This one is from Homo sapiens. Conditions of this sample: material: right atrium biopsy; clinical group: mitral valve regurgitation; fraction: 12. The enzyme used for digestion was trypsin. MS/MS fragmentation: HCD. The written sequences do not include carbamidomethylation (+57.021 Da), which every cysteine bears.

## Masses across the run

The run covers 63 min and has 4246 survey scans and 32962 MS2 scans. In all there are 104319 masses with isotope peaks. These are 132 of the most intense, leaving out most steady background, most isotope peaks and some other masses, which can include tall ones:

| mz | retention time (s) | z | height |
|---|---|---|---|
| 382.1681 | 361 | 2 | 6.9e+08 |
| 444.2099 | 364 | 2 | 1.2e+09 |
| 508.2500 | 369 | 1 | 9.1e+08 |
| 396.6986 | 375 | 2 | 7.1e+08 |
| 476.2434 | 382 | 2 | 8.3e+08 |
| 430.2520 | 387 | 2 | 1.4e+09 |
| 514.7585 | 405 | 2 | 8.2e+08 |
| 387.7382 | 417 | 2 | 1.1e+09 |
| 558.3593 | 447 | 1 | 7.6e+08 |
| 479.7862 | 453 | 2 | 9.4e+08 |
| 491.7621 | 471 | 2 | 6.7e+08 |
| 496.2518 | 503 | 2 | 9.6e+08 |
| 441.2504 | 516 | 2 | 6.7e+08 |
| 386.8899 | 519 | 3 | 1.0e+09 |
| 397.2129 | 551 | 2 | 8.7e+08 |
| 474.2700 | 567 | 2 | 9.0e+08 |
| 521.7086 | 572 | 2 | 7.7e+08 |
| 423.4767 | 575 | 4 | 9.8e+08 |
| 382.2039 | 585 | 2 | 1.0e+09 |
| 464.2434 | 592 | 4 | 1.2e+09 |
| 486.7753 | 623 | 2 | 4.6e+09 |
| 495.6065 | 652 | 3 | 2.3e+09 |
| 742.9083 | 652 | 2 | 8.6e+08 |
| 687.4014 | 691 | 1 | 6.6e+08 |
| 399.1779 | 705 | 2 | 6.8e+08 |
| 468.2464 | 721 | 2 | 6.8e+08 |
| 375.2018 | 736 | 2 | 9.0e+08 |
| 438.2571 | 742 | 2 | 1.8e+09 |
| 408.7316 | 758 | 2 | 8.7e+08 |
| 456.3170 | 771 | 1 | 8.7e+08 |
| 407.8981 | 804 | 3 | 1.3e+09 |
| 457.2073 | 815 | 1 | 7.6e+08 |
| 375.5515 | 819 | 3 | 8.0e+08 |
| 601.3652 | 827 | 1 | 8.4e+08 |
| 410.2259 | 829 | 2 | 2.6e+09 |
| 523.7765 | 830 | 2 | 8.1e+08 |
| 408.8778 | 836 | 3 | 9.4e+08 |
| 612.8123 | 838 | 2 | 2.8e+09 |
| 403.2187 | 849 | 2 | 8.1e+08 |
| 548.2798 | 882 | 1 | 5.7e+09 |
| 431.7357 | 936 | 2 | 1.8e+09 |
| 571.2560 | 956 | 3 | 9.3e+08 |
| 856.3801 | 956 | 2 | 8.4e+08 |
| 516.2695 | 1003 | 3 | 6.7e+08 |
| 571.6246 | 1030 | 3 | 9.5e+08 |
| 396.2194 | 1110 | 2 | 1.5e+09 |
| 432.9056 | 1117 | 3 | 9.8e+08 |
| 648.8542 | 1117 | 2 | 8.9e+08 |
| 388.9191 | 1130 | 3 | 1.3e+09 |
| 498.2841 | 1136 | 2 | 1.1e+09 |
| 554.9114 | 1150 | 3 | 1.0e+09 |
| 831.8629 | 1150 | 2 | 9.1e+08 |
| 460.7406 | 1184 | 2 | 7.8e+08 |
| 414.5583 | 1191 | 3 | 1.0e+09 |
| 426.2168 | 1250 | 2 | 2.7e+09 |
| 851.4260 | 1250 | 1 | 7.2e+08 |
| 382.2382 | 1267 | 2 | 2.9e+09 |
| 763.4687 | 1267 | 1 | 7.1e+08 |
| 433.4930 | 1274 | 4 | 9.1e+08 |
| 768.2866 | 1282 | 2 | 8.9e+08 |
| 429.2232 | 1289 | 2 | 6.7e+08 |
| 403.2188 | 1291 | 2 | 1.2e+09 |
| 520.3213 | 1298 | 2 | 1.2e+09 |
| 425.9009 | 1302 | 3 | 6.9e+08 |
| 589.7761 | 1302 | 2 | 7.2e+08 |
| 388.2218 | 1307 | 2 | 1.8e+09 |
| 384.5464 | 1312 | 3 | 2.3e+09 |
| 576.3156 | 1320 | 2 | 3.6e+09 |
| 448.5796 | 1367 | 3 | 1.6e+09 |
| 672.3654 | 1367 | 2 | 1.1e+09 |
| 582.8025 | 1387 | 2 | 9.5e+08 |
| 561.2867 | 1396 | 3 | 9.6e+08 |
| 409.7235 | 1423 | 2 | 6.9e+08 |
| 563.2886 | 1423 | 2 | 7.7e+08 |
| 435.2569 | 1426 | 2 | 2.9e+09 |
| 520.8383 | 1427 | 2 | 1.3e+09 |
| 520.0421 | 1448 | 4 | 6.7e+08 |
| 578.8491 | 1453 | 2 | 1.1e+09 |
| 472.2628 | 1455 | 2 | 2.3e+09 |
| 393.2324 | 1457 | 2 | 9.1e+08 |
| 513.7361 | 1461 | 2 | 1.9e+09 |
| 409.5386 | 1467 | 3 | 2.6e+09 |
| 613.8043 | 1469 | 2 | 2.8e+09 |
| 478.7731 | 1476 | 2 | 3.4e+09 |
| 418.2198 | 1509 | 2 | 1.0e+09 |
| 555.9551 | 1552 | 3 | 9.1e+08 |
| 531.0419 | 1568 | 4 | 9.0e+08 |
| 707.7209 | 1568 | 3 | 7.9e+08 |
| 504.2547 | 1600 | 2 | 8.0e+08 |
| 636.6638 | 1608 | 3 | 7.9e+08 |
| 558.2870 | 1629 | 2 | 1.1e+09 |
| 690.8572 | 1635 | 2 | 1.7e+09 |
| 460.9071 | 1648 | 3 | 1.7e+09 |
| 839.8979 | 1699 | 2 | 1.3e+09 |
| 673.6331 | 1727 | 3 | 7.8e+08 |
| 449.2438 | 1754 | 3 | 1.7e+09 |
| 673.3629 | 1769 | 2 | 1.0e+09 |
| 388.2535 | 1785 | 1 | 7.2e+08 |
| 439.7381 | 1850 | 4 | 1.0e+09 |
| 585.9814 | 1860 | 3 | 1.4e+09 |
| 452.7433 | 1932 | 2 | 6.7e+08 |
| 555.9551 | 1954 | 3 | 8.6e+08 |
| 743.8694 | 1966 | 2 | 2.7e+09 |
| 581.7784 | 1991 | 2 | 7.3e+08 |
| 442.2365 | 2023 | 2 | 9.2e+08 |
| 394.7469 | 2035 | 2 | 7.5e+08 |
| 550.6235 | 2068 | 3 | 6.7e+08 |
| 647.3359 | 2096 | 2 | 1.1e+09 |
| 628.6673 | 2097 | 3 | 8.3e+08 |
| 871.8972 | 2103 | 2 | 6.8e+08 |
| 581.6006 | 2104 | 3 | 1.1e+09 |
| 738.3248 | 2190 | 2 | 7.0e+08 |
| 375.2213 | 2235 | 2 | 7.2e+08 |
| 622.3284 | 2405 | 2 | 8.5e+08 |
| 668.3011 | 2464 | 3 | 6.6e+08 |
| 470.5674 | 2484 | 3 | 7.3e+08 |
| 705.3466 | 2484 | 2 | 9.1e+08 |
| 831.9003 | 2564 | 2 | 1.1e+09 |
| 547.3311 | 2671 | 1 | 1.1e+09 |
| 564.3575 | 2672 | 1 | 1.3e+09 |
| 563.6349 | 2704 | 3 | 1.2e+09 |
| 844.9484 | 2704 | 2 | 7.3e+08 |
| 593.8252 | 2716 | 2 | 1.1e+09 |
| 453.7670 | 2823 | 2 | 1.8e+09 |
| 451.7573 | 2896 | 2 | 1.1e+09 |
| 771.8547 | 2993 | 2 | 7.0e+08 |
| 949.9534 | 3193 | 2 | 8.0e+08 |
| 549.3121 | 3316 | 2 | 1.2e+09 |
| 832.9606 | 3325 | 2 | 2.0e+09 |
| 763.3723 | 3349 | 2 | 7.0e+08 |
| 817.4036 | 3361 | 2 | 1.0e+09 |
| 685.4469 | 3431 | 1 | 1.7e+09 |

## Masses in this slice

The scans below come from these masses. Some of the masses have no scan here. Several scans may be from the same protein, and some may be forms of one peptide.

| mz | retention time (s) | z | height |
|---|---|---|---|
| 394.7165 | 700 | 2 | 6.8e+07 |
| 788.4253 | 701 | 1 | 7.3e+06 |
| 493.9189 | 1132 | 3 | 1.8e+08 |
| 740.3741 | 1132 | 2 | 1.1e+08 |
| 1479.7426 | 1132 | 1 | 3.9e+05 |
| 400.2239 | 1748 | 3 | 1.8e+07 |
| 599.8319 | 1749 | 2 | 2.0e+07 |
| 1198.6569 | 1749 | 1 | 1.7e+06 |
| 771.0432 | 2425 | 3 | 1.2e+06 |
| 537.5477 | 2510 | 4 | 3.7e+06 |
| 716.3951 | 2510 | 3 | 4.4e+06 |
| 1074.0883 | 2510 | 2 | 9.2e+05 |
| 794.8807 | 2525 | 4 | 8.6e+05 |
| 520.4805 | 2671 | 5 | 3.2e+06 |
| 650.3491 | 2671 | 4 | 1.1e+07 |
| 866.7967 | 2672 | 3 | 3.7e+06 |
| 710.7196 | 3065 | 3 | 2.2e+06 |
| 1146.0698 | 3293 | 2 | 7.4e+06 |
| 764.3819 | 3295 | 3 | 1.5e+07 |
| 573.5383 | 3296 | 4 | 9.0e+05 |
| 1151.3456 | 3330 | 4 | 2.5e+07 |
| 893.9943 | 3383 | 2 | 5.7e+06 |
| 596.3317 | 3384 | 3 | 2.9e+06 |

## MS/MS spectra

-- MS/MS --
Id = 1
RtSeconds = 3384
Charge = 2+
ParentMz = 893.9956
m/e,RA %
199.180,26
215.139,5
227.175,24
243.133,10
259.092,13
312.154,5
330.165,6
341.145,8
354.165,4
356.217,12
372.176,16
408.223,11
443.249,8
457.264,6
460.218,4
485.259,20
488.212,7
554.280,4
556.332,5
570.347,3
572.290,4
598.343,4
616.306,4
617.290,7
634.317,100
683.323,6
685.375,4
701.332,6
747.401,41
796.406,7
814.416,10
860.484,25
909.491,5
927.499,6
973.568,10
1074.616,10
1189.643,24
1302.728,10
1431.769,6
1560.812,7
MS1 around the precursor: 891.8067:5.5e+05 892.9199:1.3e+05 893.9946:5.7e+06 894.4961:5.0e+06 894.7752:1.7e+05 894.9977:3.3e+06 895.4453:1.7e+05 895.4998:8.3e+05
Putative IDs:
- ILEEIDTLILPENFK - almost certain
Protein: BAG family molecular chaperone regulator 1 (BAG1, Q99933)
Ion assignments: y5 634.317, y6 747.401, a2 199.180, y7 860.484, b2 227.175, y10 1189.643, b4 485.259, internal-LEE 372.176, internal-EE 259.092, b3 356.217, y3 408.223, y11 1302.728, y8 973.568, internal-LE 243.133, y9 1074.616, b7 814.416, internal-IDTL 443.249, internal-PEN 341.145, b7-18 796.406, y5-17 617.290, internal-PENF 488.212, y13 1560.812, b8 927.499, internal-IDT 330.165, y12 1431.769, a4 457.264, b8-18 909.491, internal-IDT-18 312.154, internal-TL 215.139, internal-LEE-18 354.165, b5 598.343, y5-18 616.306, a5 570.347

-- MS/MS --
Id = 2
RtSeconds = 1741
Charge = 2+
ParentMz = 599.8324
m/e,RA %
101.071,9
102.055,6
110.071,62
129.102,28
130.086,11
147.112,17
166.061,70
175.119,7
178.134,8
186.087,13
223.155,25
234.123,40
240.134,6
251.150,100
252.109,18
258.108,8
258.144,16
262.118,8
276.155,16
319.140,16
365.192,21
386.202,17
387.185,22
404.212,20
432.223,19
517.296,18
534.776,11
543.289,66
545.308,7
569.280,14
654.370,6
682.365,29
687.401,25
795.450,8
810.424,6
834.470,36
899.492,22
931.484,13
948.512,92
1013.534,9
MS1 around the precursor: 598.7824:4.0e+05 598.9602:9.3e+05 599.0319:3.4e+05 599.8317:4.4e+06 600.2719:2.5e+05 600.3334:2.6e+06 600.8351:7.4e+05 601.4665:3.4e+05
Putative IDs:
- IHNFGLIQEK - almost certain
Protein: Very long-chain specific acyl-CoA dehydrogenase, mitochondrial (ACADVL, P49748)
Ion assignments: b2 251.150, y8 948.512, y9^2+ 543.289, imm. H 110.071, internal-NF-28 234.123, y7 834.470, b6 682.365, y1-18 129.102, a2 223.155, y6 687.401, y3-17 387.185, b3 365.192, y3 404.212, internal-NFGL 432.223, internal-HN 252.109, y4 517.296, y3-18 386.202, y1 147.112, y2-18 258.144, internal-NFG 319.140, y2 276.155, b5 569.280, y8-17 931.484, y9-17^2+ 534.776, y1-17 130.086, imm. Q 101.071, b7 795.450, internal-NF 262.118, internal-QE 258.108, imm. E 102.055, a6 654.370

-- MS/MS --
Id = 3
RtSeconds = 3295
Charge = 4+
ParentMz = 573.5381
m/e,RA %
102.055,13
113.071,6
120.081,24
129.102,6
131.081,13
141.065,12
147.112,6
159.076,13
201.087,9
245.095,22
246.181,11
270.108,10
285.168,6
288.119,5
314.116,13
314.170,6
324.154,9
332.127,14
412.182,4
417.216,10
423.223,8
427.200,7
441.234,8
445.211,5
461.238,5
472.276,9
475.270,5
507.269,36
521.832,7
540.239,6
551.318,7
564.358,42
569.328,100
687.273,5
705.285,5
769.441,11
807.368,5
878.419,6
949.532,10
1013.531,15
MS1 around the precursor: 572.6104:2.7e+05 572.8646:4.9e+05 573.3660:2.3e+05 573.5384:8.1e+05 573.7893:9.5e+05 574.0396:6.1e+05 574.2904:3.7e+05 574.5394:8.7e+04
Putative IDs:
- GTEAAGAM(+15.99)FLEAIPM(+15.99)SIPPEVK - highly likely
Protein: Alpha-1-antitrypsin (SERPINA1, P01009)
Ion assignments: y5 569.328, y9^2+ 507.269, imm. F 120.081, internal-PM(+15.99) 245.095, y9 1013.531, internal-PM(+15.99)S 332.127, imm. E 102.055, b2 159.076, internal-PM(+15.99)S-18 314.116, a2 131.081, b2-18 141.065, y7 769.441, y2 246.181, y9-64 949.532, b3-18 270.108, y4 472.276, internal-PPE 324.154, internal-EA 201.087, internal-PPEV 423.223, y5-18 551.318, b7-18 540.239, y5^2+ 285.168, internal-LEA 314.170, y1 147.112, y1-18 129.102, internal-IPM(+15.99)S 445.211, internal-FLEA 461.238, b8-18 687.273, b8 705.285, y9-64^2+ 475.270, b3 288.119, b5-18 412.182

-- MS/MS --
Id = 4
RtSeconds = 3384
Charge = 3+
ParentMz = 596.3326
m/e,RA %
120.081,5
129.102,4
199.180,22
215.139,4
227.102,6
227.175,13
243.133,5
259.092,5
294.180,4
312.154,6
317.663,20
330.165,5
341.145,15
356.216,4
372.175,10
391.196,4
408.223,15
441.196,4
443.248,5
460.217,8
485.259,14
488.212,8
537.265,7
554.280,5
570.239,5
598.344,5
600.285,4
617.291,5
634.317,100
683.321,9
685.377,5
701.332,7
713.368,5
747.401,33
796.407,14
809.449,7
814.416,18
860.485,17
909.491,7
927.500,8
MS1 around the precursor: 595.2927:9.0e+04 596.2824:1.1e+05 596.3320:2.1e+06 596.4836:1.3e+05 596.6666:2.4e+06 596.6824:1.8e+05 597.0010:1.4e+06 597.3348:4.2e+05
Same neutral mass as scan 1, at another charge and at about the same time. Recurring here: that scan's b4, b5, b7, b8, y3, y5, y6 and y7.
Putative IDs:
- ILEEIDTLILPENFK - almost certain
Protein: BAG family molecular chaperone regulator 1 (BAG1, Q99933)
Ion assignments: y5 634.317, y6 747.401, a2 199.180, y5^2+ 317.663, b7 814.416, y7 860.485, y3 408.223, internal-PEN 341.145, b7-18 796.407, b4 485.259, b2 227.175, internal-LEE 372.175, b8 927.500, internal-PENF 488.212, y4 537.265, b8-18 909.491, internal-PE 227.102, internal-IDT-18 312.154, b5 598.344, internal-EE 259.092, b6 713.368, imm. F 120.081, internal-LE 243.133, internal-IDT 330.165, internal-IDTL 443.248, a6 685.377, y5-17 617.291, y2 294.180, y3-17 391.196, b3 356.216, y1-18 129.102, internal-TL 215.139

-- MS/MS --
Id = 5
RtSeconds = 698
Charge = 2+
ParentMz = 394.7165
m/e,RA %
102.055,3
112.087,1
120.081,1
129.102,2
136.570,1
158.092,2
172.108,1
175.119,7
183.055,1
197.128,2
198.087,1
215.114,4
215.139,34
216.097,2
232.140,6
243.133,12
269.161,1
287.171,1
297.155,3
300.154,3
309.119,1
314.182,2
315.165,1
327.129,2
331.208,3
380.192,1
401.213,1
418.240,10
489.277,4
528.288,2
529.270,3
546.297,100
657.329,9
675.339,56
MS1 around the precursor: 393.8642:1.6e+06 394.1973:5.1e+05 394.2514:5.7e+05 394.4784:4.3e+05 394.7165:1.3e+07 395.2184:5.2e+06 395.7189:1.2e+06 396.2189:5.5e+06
Putative IDs:
- IEGASVGR - almost certain
Protein: Uridine diphosphate glucose pyrophosphatase NUDT14 (NUDT14, O95848)
Ion assignments: y6 546.297, y7 675.339, a2 215.139, b2 243.133, y4 418.240, y7-18 657.329, y1 175.119, y2 232.140, y5 489.277, y2-17 215.114, y3 331.208, imm. E 102.055, b3 300.154, y6-17 529.270, internal-GAS 216.097, y6-18 528.288, y3-17 314.182, y1-17 158.092, y4-17 401.213, internal-GAS-18 198.087, internal-GASV 315.165, imm. R-17 112.087

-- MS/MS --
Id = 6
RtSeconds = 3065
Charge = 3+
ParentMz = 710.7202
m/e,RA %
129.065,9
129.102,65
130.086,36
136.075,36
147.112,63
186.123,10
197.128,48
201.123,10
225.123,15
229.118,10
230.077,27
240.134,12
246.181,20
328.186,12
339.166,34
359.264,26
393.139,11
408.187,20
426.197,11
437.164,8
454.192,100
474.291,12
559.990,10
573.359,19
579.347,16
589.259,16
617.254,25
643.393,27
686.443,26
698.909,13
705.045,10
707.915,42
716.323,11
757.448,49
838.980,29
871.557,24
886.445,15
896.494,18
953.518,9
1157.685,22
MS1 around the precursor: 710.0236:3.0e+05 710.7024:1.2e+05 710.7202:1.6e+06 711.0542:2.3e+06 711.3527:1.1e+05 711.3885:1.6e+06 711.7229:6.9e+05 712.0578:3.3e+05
Putative IDs:
- (-17.03)-QINDYVEKGTQGKIVDLVK - almost certain
Protein: Alpha-1-antitrypsin (SERPINA1, P01009)
Ion assignments: b4 454.192, y1-18 129.102, y1 147.112, y14^2+ 757.448, a2 197.128, y13^2+ 707.915, imm. Y 136.075, y1-17 130.086, b3 339.166, y15^2+ 838.980, internal-ND 230.077, y12^2+ 643.393, y6 686.443, y3 359.264, b5 617.254, y8 871.557, y11 1157.685, y2 246.181, y5 573.359, y16^2+ 896.494, a5 589.259, y11^2+ 579.347, b2 225.123, b16^2+ 886.445, y13-18^2+ 698.909, y4 474.291, internal-IVD 328.186, b6 716.323, a4 426.197, internal-NDY 393.139, precursor-17^3+ 705.045, internal-KG 186.123, internal-VE-28 201.123, internal-VE 229.118, y17^2+ 953.518, b4-17 437.164

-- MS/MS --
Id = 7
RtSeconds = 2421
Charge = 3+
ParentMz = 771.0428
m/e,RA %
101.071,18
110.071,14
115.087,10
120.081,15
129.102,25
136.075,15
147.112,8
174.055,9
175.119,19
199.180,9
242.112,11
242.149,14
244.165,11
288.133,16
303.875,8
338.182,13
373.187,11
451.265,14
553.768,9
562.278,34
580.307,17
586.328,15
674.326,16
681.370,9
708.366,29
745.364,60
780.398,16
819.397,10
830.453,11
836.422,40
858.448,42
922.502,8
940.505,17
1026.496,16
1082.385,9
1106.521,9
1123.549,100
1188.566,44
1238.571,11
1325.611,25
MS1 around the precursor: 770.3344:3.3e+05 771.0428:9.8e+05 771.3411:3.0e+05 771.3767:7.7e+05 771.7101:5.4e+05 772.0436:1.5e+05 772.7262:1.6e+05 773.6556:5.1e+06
Putative IDs:
- IREGM(+15.99)AALQSDPW(+3.99)QQELYR - highly likely
Protein: Very long-chain specific acyl-CoA dehydrogenase, mitochondrial (ACADVL, P49748)
Ion assignments: y8 1123.549, b7 745.364, b11 1188.566, b8 858.448, y6 836.422, y8^2+ 562.278, y5 708.366, y10 1325.611, y1 175.119, imm. Q 101.071, y4 580.307, b6 674.326, internal-PW(+3.99) 288.133, y7 1026.496, imm. Y 136.075, internal-LQ 242.149, y3 451.265, y2 338.182, b7^2+ 373.187, a8 830.453, y9 1238.571, y13^2+ 819.397, y8-17 1106.521, b7-64 681.370, y8-17^2+ 553.768, b9-64 922.502

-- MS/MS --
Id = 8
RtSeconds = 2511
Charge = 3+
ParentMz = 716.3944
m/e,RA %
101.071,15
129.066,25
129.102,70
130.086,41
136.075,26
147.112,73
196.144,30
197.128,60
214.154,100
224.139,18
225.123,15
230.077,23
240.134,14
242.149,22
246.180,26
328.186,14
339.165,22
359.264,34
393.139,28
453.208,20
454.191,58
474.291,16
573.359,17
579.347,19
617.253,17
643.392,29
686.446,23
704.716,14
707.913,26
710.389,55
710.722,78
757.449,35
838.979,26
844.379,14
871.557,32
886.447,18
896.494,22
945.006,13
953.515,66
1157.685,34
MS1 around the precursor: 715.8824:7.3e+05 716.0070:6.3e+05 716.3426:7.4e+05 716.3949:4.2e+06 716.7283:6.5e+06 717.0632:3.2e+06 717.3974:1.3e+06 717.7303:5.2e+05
Compared with scan 6, the neutral mass is about 17.02 Da heavier. Recurring here: scan 6's y11, y11^2+, y12^2+, y13^2+, y14^2+, y15^2+, y16^2+ and y17^2+. Moved by the same mass: scan 6's b2 to 242.149.
Putative IDs:
- QINDYVEKGTQGKIVDLVK - almost certain
Protein: Alpha-1-antitrypsin (SERPINA1, P01009)
Ion assignments: a2 214.154, precursor-17^3+ 710.722, y1 147.112, y1-18 129.102, y17^2+ 953.515, b4-17 454.191, precursor-18^3+ 710.389, y1-17 130.086, y14^2+ 757.449, y3 359.264, y11 1157.685, y8 871.557, y12^2+ 643.392, internal-NDY 393.139, imm. Y 136.075, y15^2+ 838.979, y2 246.180, y13^2+ 707.913, internal-ND 230.077, y6 686.446, y16^2+ 896.494, b2 242.149, b3-17 339.165, b4-18 453.208, y11^2+ 579.347, b2-18 224.139, b16-17^2+ 886.447, y5 573.359, b5-17 617.253, y4 474.291, a1 101.071, b2-17 225.123, b7-18 844.379, internal-IVD 328.186, y17-17^2+ 945.006

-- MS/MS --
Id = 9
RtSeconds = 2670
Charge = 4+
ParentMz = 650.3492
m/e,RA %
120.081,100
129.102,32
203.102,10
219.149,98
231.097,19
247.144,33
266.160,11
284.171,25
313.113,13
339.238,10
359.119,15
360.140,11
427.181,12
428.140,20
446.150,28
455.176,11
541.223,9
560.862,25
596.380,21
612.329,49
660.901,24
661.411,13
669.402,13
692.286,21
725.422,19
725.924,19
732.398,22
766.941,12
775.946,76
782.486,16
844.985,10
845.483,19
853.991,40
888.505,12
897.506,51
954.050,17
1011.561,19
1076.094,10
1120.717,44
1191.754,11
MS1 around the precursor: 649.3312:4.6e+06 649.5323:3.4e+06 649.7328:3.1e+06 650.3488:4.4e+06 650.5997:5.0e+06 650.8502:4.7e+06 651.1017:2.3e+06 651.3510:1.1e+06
Putative IDs:
- VFSN(+0.98)GADLSGVTEEAPLKLSKAVHK - highly likely
Protein: Alpha-1-antitrypsin (SERPINA1, P01009)
Ion assignments: imm. F 120.081, a2 219.149, y14^2+ 775.946, y17^2+ 897.506, y10 1120.717, y16^2+ 853.991, b2 247.144, y1-18 129.102, y2 284.171, y10^2+ 560.862, y12^2+ 660.901, y11^2+ 596.380, b7 692.286, y19^2+ 1011.561, internal-TE 231.097, y13^2+ isotope 725.924, y13^2+ 725.422, y16-17^2+ 845.483, y18^2+ 954.050, y7 782.486, internal-N(+0.98)GAD 359.119, y6 669.402, internal-EEAP 427.181, y14-18^2+ 766.941, y17-18^2+ 888.505, internal-TEE 360.140, y2-18 266.160, y11 1191.754, internal-TE-28 203.102, y16-18^2+ 844.985, internal-PLK 339.238

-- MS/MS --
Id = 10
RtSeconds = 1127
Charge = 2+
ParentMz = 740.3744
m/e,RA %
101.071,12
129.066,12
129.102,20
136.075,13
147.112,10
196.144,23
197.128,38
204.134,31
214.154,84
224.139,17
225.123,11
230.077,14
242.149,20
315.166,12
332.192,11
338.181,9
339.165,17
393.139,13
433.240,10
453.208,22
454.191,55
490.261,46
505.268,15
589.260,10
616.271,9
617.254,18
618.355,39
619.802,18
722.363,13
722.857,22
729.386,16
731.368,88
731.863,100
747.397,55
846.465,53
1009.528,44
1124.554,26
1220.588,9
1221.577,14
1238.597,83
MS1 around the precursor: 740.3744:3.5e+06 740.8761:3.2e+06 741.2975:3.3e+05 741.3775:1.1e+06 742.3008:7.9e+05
Relative to scan 8, this peptide measures about 667.43 Da lighter. Recurring here: scan 8's b2 and y1. Moved by the same mass, divided by the ion's charge: that scan's y8 to 204.134 (y2 here), y11 to 490.261 (y5 here), y15^2+ to 505.268 (y9^2+ here), y17^2+ to 619.802 (y11^2+ here).
Putative IDs:
- QINDYVEKGTQGK - almost certain
Protein: Alpha-1-antitrypsin (SERPINA1, P01009)
Ion assignments: precursor-17^2+ 731.863, precursor-18^2+ 731.368, a2 214.154, y11 1238.597, y7 747.397, b4-17 454.191, y8 846.465, y5 490.261, y9 1009.528, y6 618.355, y2 204.134, y10 1124.554, b4-18 453.208, y1-18 129.102, b2 242.149, y11^2+ 619.802, b5-17 617.254, b3-17 339.165, b2-18 224.139, y7-18 729.386, y9^2+ 505.268, y11-17 1221.577, internal-ND 230.077, internal-NDY 393.139, imm. Y 136.075, a1 101.071, y3-17 315.166, y3 332.192, b2-17 225.123, y1 147.112, y4 433.240, y11-18 1220.588, b3-18 338.181, b5-18 616.271

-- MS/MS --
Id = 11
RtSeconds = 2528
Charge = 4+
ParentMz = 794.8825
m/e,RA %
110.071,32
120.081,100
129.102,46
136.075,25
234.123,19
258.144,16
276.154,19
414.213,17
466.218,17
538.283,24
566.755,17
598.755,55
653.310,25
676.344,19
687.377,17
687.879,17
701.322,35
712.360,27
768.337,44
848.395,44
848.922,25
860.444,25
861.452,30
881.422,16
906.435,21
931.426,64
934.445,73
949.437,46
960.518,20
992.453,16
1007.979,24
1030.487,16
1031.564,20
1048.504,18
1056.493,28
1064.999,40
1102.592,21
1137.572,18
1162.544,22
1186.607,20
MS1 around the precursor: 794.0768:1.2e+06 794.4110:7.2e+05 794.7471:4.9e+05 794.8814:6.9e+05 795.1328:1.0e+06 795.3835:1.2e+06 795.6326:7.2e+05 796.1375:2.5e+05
Putative IDs:
- LYHSEAFTVNFGDTEEAKKQIN(+0.98)DYVEK - almost certain
Protein: Alpha-1-antitrypsin (SERPINA1, P01009)
Ion assignments: imm. F 120.081, y16^2+ 934.445, b8-18 931.426, y1-18 129.102, b8 949.437, b7 848.395, y6 768.337, y18^2+ 1064.999, b6 701.322, imm. H 110.071, y18-17^2+ 1056.493, y5 653.310, imm. Y 136.075, y17^2+ 1007.979, y4 538.283, b10 1162.544, y2 276.154, b9 1048.504, y9 1137.572, b8-18^2+ 466.218, b3 414.213, y7 881.422, y2-18 258.144, y8-17 992.453, b9-18 1030.487

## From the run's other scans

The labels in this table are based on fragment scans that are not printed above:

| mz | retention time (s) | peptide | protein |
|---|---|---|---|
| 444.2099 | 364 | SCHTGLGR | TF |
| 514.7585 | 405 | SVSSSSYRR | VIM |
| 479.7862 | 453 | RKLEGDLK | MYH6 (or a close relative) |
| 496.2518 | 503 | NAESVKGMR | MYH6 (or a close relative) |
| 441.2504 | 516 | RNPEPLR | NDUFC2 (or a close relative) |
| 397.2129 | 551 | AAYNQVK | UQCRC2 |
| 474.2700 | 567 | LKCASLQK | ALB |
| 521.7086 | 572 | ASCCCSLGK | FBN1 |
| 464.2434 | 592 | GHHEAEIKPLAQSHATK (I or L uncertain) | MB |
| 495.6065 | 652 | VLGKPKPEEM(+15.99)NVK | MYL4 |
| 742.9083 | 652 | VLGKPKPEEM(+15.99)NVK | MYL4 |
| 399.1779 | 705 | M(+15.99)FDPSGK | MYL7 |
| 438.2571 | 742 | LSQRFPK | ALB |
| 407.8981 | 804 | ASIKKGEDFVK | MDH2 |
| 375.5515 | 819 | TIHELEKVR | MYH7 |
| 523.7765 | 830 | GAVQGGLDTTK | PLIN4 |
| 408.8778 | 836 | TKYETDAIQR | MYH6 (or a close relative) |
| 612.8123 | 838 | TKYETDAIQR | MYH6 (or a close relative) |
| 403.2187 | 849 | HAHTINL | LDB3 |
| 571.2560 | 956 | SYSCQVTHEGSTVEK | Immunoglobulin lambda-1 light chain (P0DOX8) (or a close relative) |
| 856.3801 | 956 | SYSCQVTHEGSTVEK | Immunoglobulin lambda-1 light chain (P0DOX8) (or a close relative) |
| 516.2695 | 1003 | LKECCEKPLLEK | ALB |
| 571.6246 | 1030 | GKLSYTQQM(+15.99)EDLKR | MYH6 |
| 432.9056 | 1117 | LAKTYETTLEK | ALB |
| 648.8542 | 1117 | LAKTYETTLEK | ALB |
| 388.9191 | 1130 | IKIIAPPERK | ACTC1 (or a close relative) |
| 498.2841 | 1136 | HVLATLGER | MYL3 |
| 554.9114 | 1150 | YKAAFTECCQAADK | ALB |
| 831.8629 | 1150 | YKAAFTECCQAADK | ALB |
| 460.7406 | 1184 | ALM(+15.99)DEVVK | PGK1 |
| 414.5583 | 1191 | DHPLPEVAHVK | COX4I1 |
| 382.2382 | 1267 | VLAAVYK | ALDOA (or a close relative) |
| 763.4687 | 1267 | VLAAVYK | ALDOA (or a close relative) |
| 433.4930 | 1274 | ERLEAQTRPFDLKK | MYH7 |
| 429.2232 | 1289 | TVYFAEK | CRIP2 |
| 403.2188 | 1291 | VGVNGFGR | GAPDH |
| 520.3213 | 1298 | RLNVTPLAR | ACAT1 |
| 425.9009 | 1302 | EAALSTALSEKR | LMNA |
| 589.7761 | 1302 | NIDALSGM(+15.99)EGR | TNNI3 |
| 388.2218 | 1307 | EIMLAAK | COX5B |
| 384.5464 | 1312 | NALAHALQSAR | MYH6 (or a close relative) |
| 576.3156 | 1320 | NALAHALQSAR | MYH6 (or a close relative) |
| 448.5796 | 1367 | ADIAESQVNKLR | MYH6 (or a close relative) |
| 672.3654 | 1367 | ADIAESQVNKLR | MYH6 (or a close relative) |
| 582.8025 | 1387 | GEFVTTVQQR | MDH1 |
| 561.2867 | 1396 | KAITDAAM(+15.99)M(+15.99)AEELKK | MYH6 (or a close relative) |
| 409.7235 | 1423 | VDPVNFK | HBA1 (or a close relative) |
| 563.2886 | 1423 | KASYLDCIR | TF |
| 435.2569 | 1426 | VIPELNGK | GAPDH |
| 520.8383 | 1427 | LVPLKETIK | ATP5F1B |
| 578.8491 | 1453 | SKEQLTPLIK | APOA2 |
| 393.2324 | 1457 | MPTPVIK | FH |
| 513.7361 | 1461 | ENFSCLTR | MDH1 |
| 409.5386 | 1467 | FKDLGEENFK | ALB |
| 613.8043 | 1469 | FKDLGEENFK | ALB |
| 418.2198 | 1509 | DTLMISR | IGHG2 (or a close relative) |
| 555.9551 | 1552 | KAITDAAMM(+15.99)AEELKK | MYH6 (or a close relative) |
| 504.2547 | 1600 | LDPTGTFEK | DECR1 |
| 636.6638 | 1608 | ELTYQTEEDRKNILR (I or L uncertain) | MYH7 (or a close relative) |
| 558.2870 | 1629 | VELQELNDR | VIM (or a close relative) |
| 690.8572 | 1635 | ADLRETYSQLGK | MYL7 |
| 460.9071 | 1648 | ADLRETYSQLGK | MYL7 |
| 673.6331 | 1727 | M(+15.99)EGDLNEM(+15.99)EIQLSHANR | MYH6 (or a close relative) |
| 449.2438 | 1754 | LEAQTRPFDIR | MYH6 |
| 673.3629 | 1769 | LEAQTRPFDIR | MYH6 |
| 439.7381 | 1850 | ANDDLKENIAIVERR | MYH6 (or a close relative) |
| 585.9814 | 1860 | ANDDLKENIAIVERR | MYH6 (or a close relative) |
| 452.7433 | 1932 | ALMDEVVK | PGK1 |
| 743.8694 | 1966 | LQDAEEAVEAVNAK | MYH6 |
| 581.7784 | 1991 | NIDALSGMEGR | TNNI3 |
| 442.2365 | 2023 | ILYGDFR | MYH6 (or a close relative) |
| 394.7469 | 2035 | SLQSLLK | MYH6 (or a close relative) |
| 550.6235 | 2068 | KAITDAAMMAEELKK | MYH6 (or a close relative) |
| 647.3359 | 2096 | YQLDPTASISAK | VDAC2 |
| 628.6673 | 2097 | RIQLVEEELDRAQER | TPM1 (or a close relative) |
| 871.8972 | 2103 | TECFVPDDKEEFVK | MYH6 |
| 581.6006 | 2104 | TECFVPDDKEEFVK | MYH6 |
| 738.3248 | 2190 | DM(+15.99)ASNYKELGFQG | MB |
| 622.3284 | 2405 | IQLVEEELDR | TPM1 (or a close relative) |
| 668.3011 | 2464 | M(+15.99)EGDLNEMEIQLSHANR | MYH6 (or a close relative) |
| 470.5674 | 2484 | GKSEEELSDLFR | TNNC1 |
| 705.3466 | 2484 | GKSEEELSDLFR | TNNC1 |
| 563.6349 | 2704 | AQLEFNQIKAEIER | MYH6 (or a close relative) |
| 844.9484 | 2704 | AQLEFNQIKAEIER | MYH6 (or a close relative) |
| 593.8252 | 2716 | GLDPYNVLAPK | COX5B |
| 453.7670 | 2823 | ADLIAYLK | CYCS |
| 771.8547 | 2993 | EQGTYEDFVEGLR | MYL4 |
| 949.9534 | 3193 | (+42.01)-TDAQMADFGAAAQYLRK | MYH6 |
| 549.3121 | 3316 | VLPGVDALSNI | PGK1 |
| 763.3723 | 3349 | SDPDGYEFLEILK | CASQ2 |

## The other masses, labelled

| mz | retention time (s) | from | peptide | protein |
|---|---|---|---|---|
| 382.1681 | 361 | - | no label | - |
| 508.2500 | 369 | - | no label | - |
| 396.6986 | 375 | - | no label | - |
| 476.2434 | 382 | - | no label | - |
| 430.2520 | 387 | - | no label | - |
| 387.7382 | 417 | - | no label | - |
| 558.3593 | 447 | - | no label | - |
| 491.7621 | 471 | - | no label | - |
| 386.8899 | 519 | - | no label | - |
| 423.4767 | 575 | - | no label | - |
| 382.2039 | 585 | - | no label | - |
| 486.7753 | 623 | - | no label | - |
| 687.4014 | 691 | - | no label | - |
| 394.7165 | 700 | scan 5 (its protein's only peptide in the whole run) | IEGASVGR | NUDT14 (rests on one peptide) |
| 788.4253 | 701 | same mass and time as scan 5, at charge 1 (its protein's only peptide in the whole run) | IEGASVGR | NUDT14 (rests on one peptide) |
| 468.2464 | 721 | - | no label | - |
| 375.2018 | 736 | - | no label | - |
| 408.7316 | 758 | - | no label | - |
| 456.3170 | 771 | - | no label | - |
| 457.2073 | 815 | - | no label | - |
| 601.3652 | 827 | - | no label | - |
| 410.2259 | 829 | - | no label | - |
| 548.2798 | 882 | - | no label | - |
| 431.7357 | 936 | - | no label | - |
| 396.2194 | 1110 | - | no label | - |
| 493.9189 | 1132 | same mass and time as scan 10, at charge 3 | QINDYVEKGTQGK | SERPINA1 |
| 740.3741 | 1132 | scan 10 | QINDYVEKGTQGK | SERPINA1 |
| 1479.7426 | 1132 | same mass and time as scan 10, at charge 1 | QINDYVEKGTQGK | SERPINA1 |
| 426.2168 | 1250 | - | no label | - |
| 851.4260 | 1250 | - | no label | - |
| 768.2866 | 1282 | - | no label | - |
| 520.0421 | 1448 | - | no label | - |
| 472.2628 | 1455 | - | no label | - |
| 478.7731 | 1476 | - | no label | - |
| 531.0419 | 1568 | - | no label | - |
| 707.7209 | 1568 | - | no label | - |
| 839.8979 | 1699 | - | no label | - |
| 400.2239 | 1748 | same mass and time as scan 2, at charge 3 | IHNFGLIQEK | ACADVL |
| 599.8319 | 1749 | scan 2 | IHNFGLIQEK | ACADVL |
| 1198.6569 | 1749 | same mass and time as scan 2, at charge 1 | IHNFGLIQEK | ACADVL |
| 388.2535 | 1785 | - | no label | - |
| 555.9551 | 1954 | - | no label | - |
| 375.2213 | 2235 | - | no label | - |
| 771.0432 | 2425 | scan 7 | IREGM(+15.99)AALQSDPW(+3.99)QQELYR | ACADVL |
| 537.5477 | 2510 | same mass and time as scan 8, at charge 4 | QINDYVEKGTQGKIVDLVK | SERPINA1 |
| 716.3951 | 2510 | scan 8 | QINDYVEKGTQGKIVDLVK | SERPINA1 |
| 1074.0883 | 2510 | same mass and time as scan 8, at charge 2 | QINDYVEKGTQGKIVDLVK | SERPINA1 |
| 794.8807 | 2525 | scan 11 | LYHSEAFTVNFGDTEEAKKQIN(+0.98)DYVEK | SERPINA1 |
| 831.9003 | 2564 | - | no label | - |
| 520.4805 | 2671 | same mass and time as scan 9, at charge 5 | VFSN(+0.98)GADLSGVTEEAPLKLSKAVHK | SERPINA1 |
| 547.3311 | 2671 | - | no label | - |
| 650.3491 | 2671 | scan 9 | VFSN(+0.98)GADLSGVTEEAPLKLSKAVHK | SERPINA1 |
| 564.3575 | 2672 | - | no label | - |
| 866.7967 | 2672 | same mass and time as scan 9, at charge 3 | VFSN(+0.98)GADLSGVTEEAPLKLSKAVHK | SERPINA1 |
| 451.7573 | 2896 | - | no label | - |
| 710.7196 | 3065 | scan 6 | (-17.03)-QINDYVEKGTQGKIVDLVK | SERPINA1 |
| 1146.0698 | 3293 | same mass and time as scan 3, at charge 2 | GTEAAGAM(+15.99)FLEAIPM(+15.99)SIPPEVK | SERPINA1 |
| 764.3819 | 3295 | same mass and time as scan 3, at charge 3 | GTEAAGAM(+15.99)FLEAIPM(+15.99)SIPPEVK | SERPINA1 |
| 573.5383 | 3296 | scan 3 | GTEAAGAM(+15.99)FLEAIPM(+15.99)SIPPEVK | SERPINA1 |
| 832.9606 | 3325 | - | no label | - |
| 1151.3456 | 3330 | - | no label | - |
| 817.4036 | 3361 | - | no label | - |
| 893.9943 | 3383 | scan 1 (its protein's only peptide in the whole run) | ILEEIDTLILPENFK | BAG1 (rests on one peptide) |
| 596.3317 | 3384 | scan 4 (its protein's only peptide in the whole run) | ILEEIDTLILPENFK | BAG1 (rests on one peptide) |
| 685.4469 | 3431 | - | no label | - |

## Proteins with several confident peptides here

- Scans 2 and 7: 2 peptides of Very long-chain specific acyl-CoA dehydrogenase, mitochondrial (ACADVL, P49748). These scans cover residues 373-382 and 614-632 of its 655 residues.
- Scans 3, 6, 8, 9, 10 and 11: 5 peptides of Alpha-1-antitrypsin (SERPINA1, P01009). These scans cover residues 161-198, 335-359 and 368-389 of its 418 residues.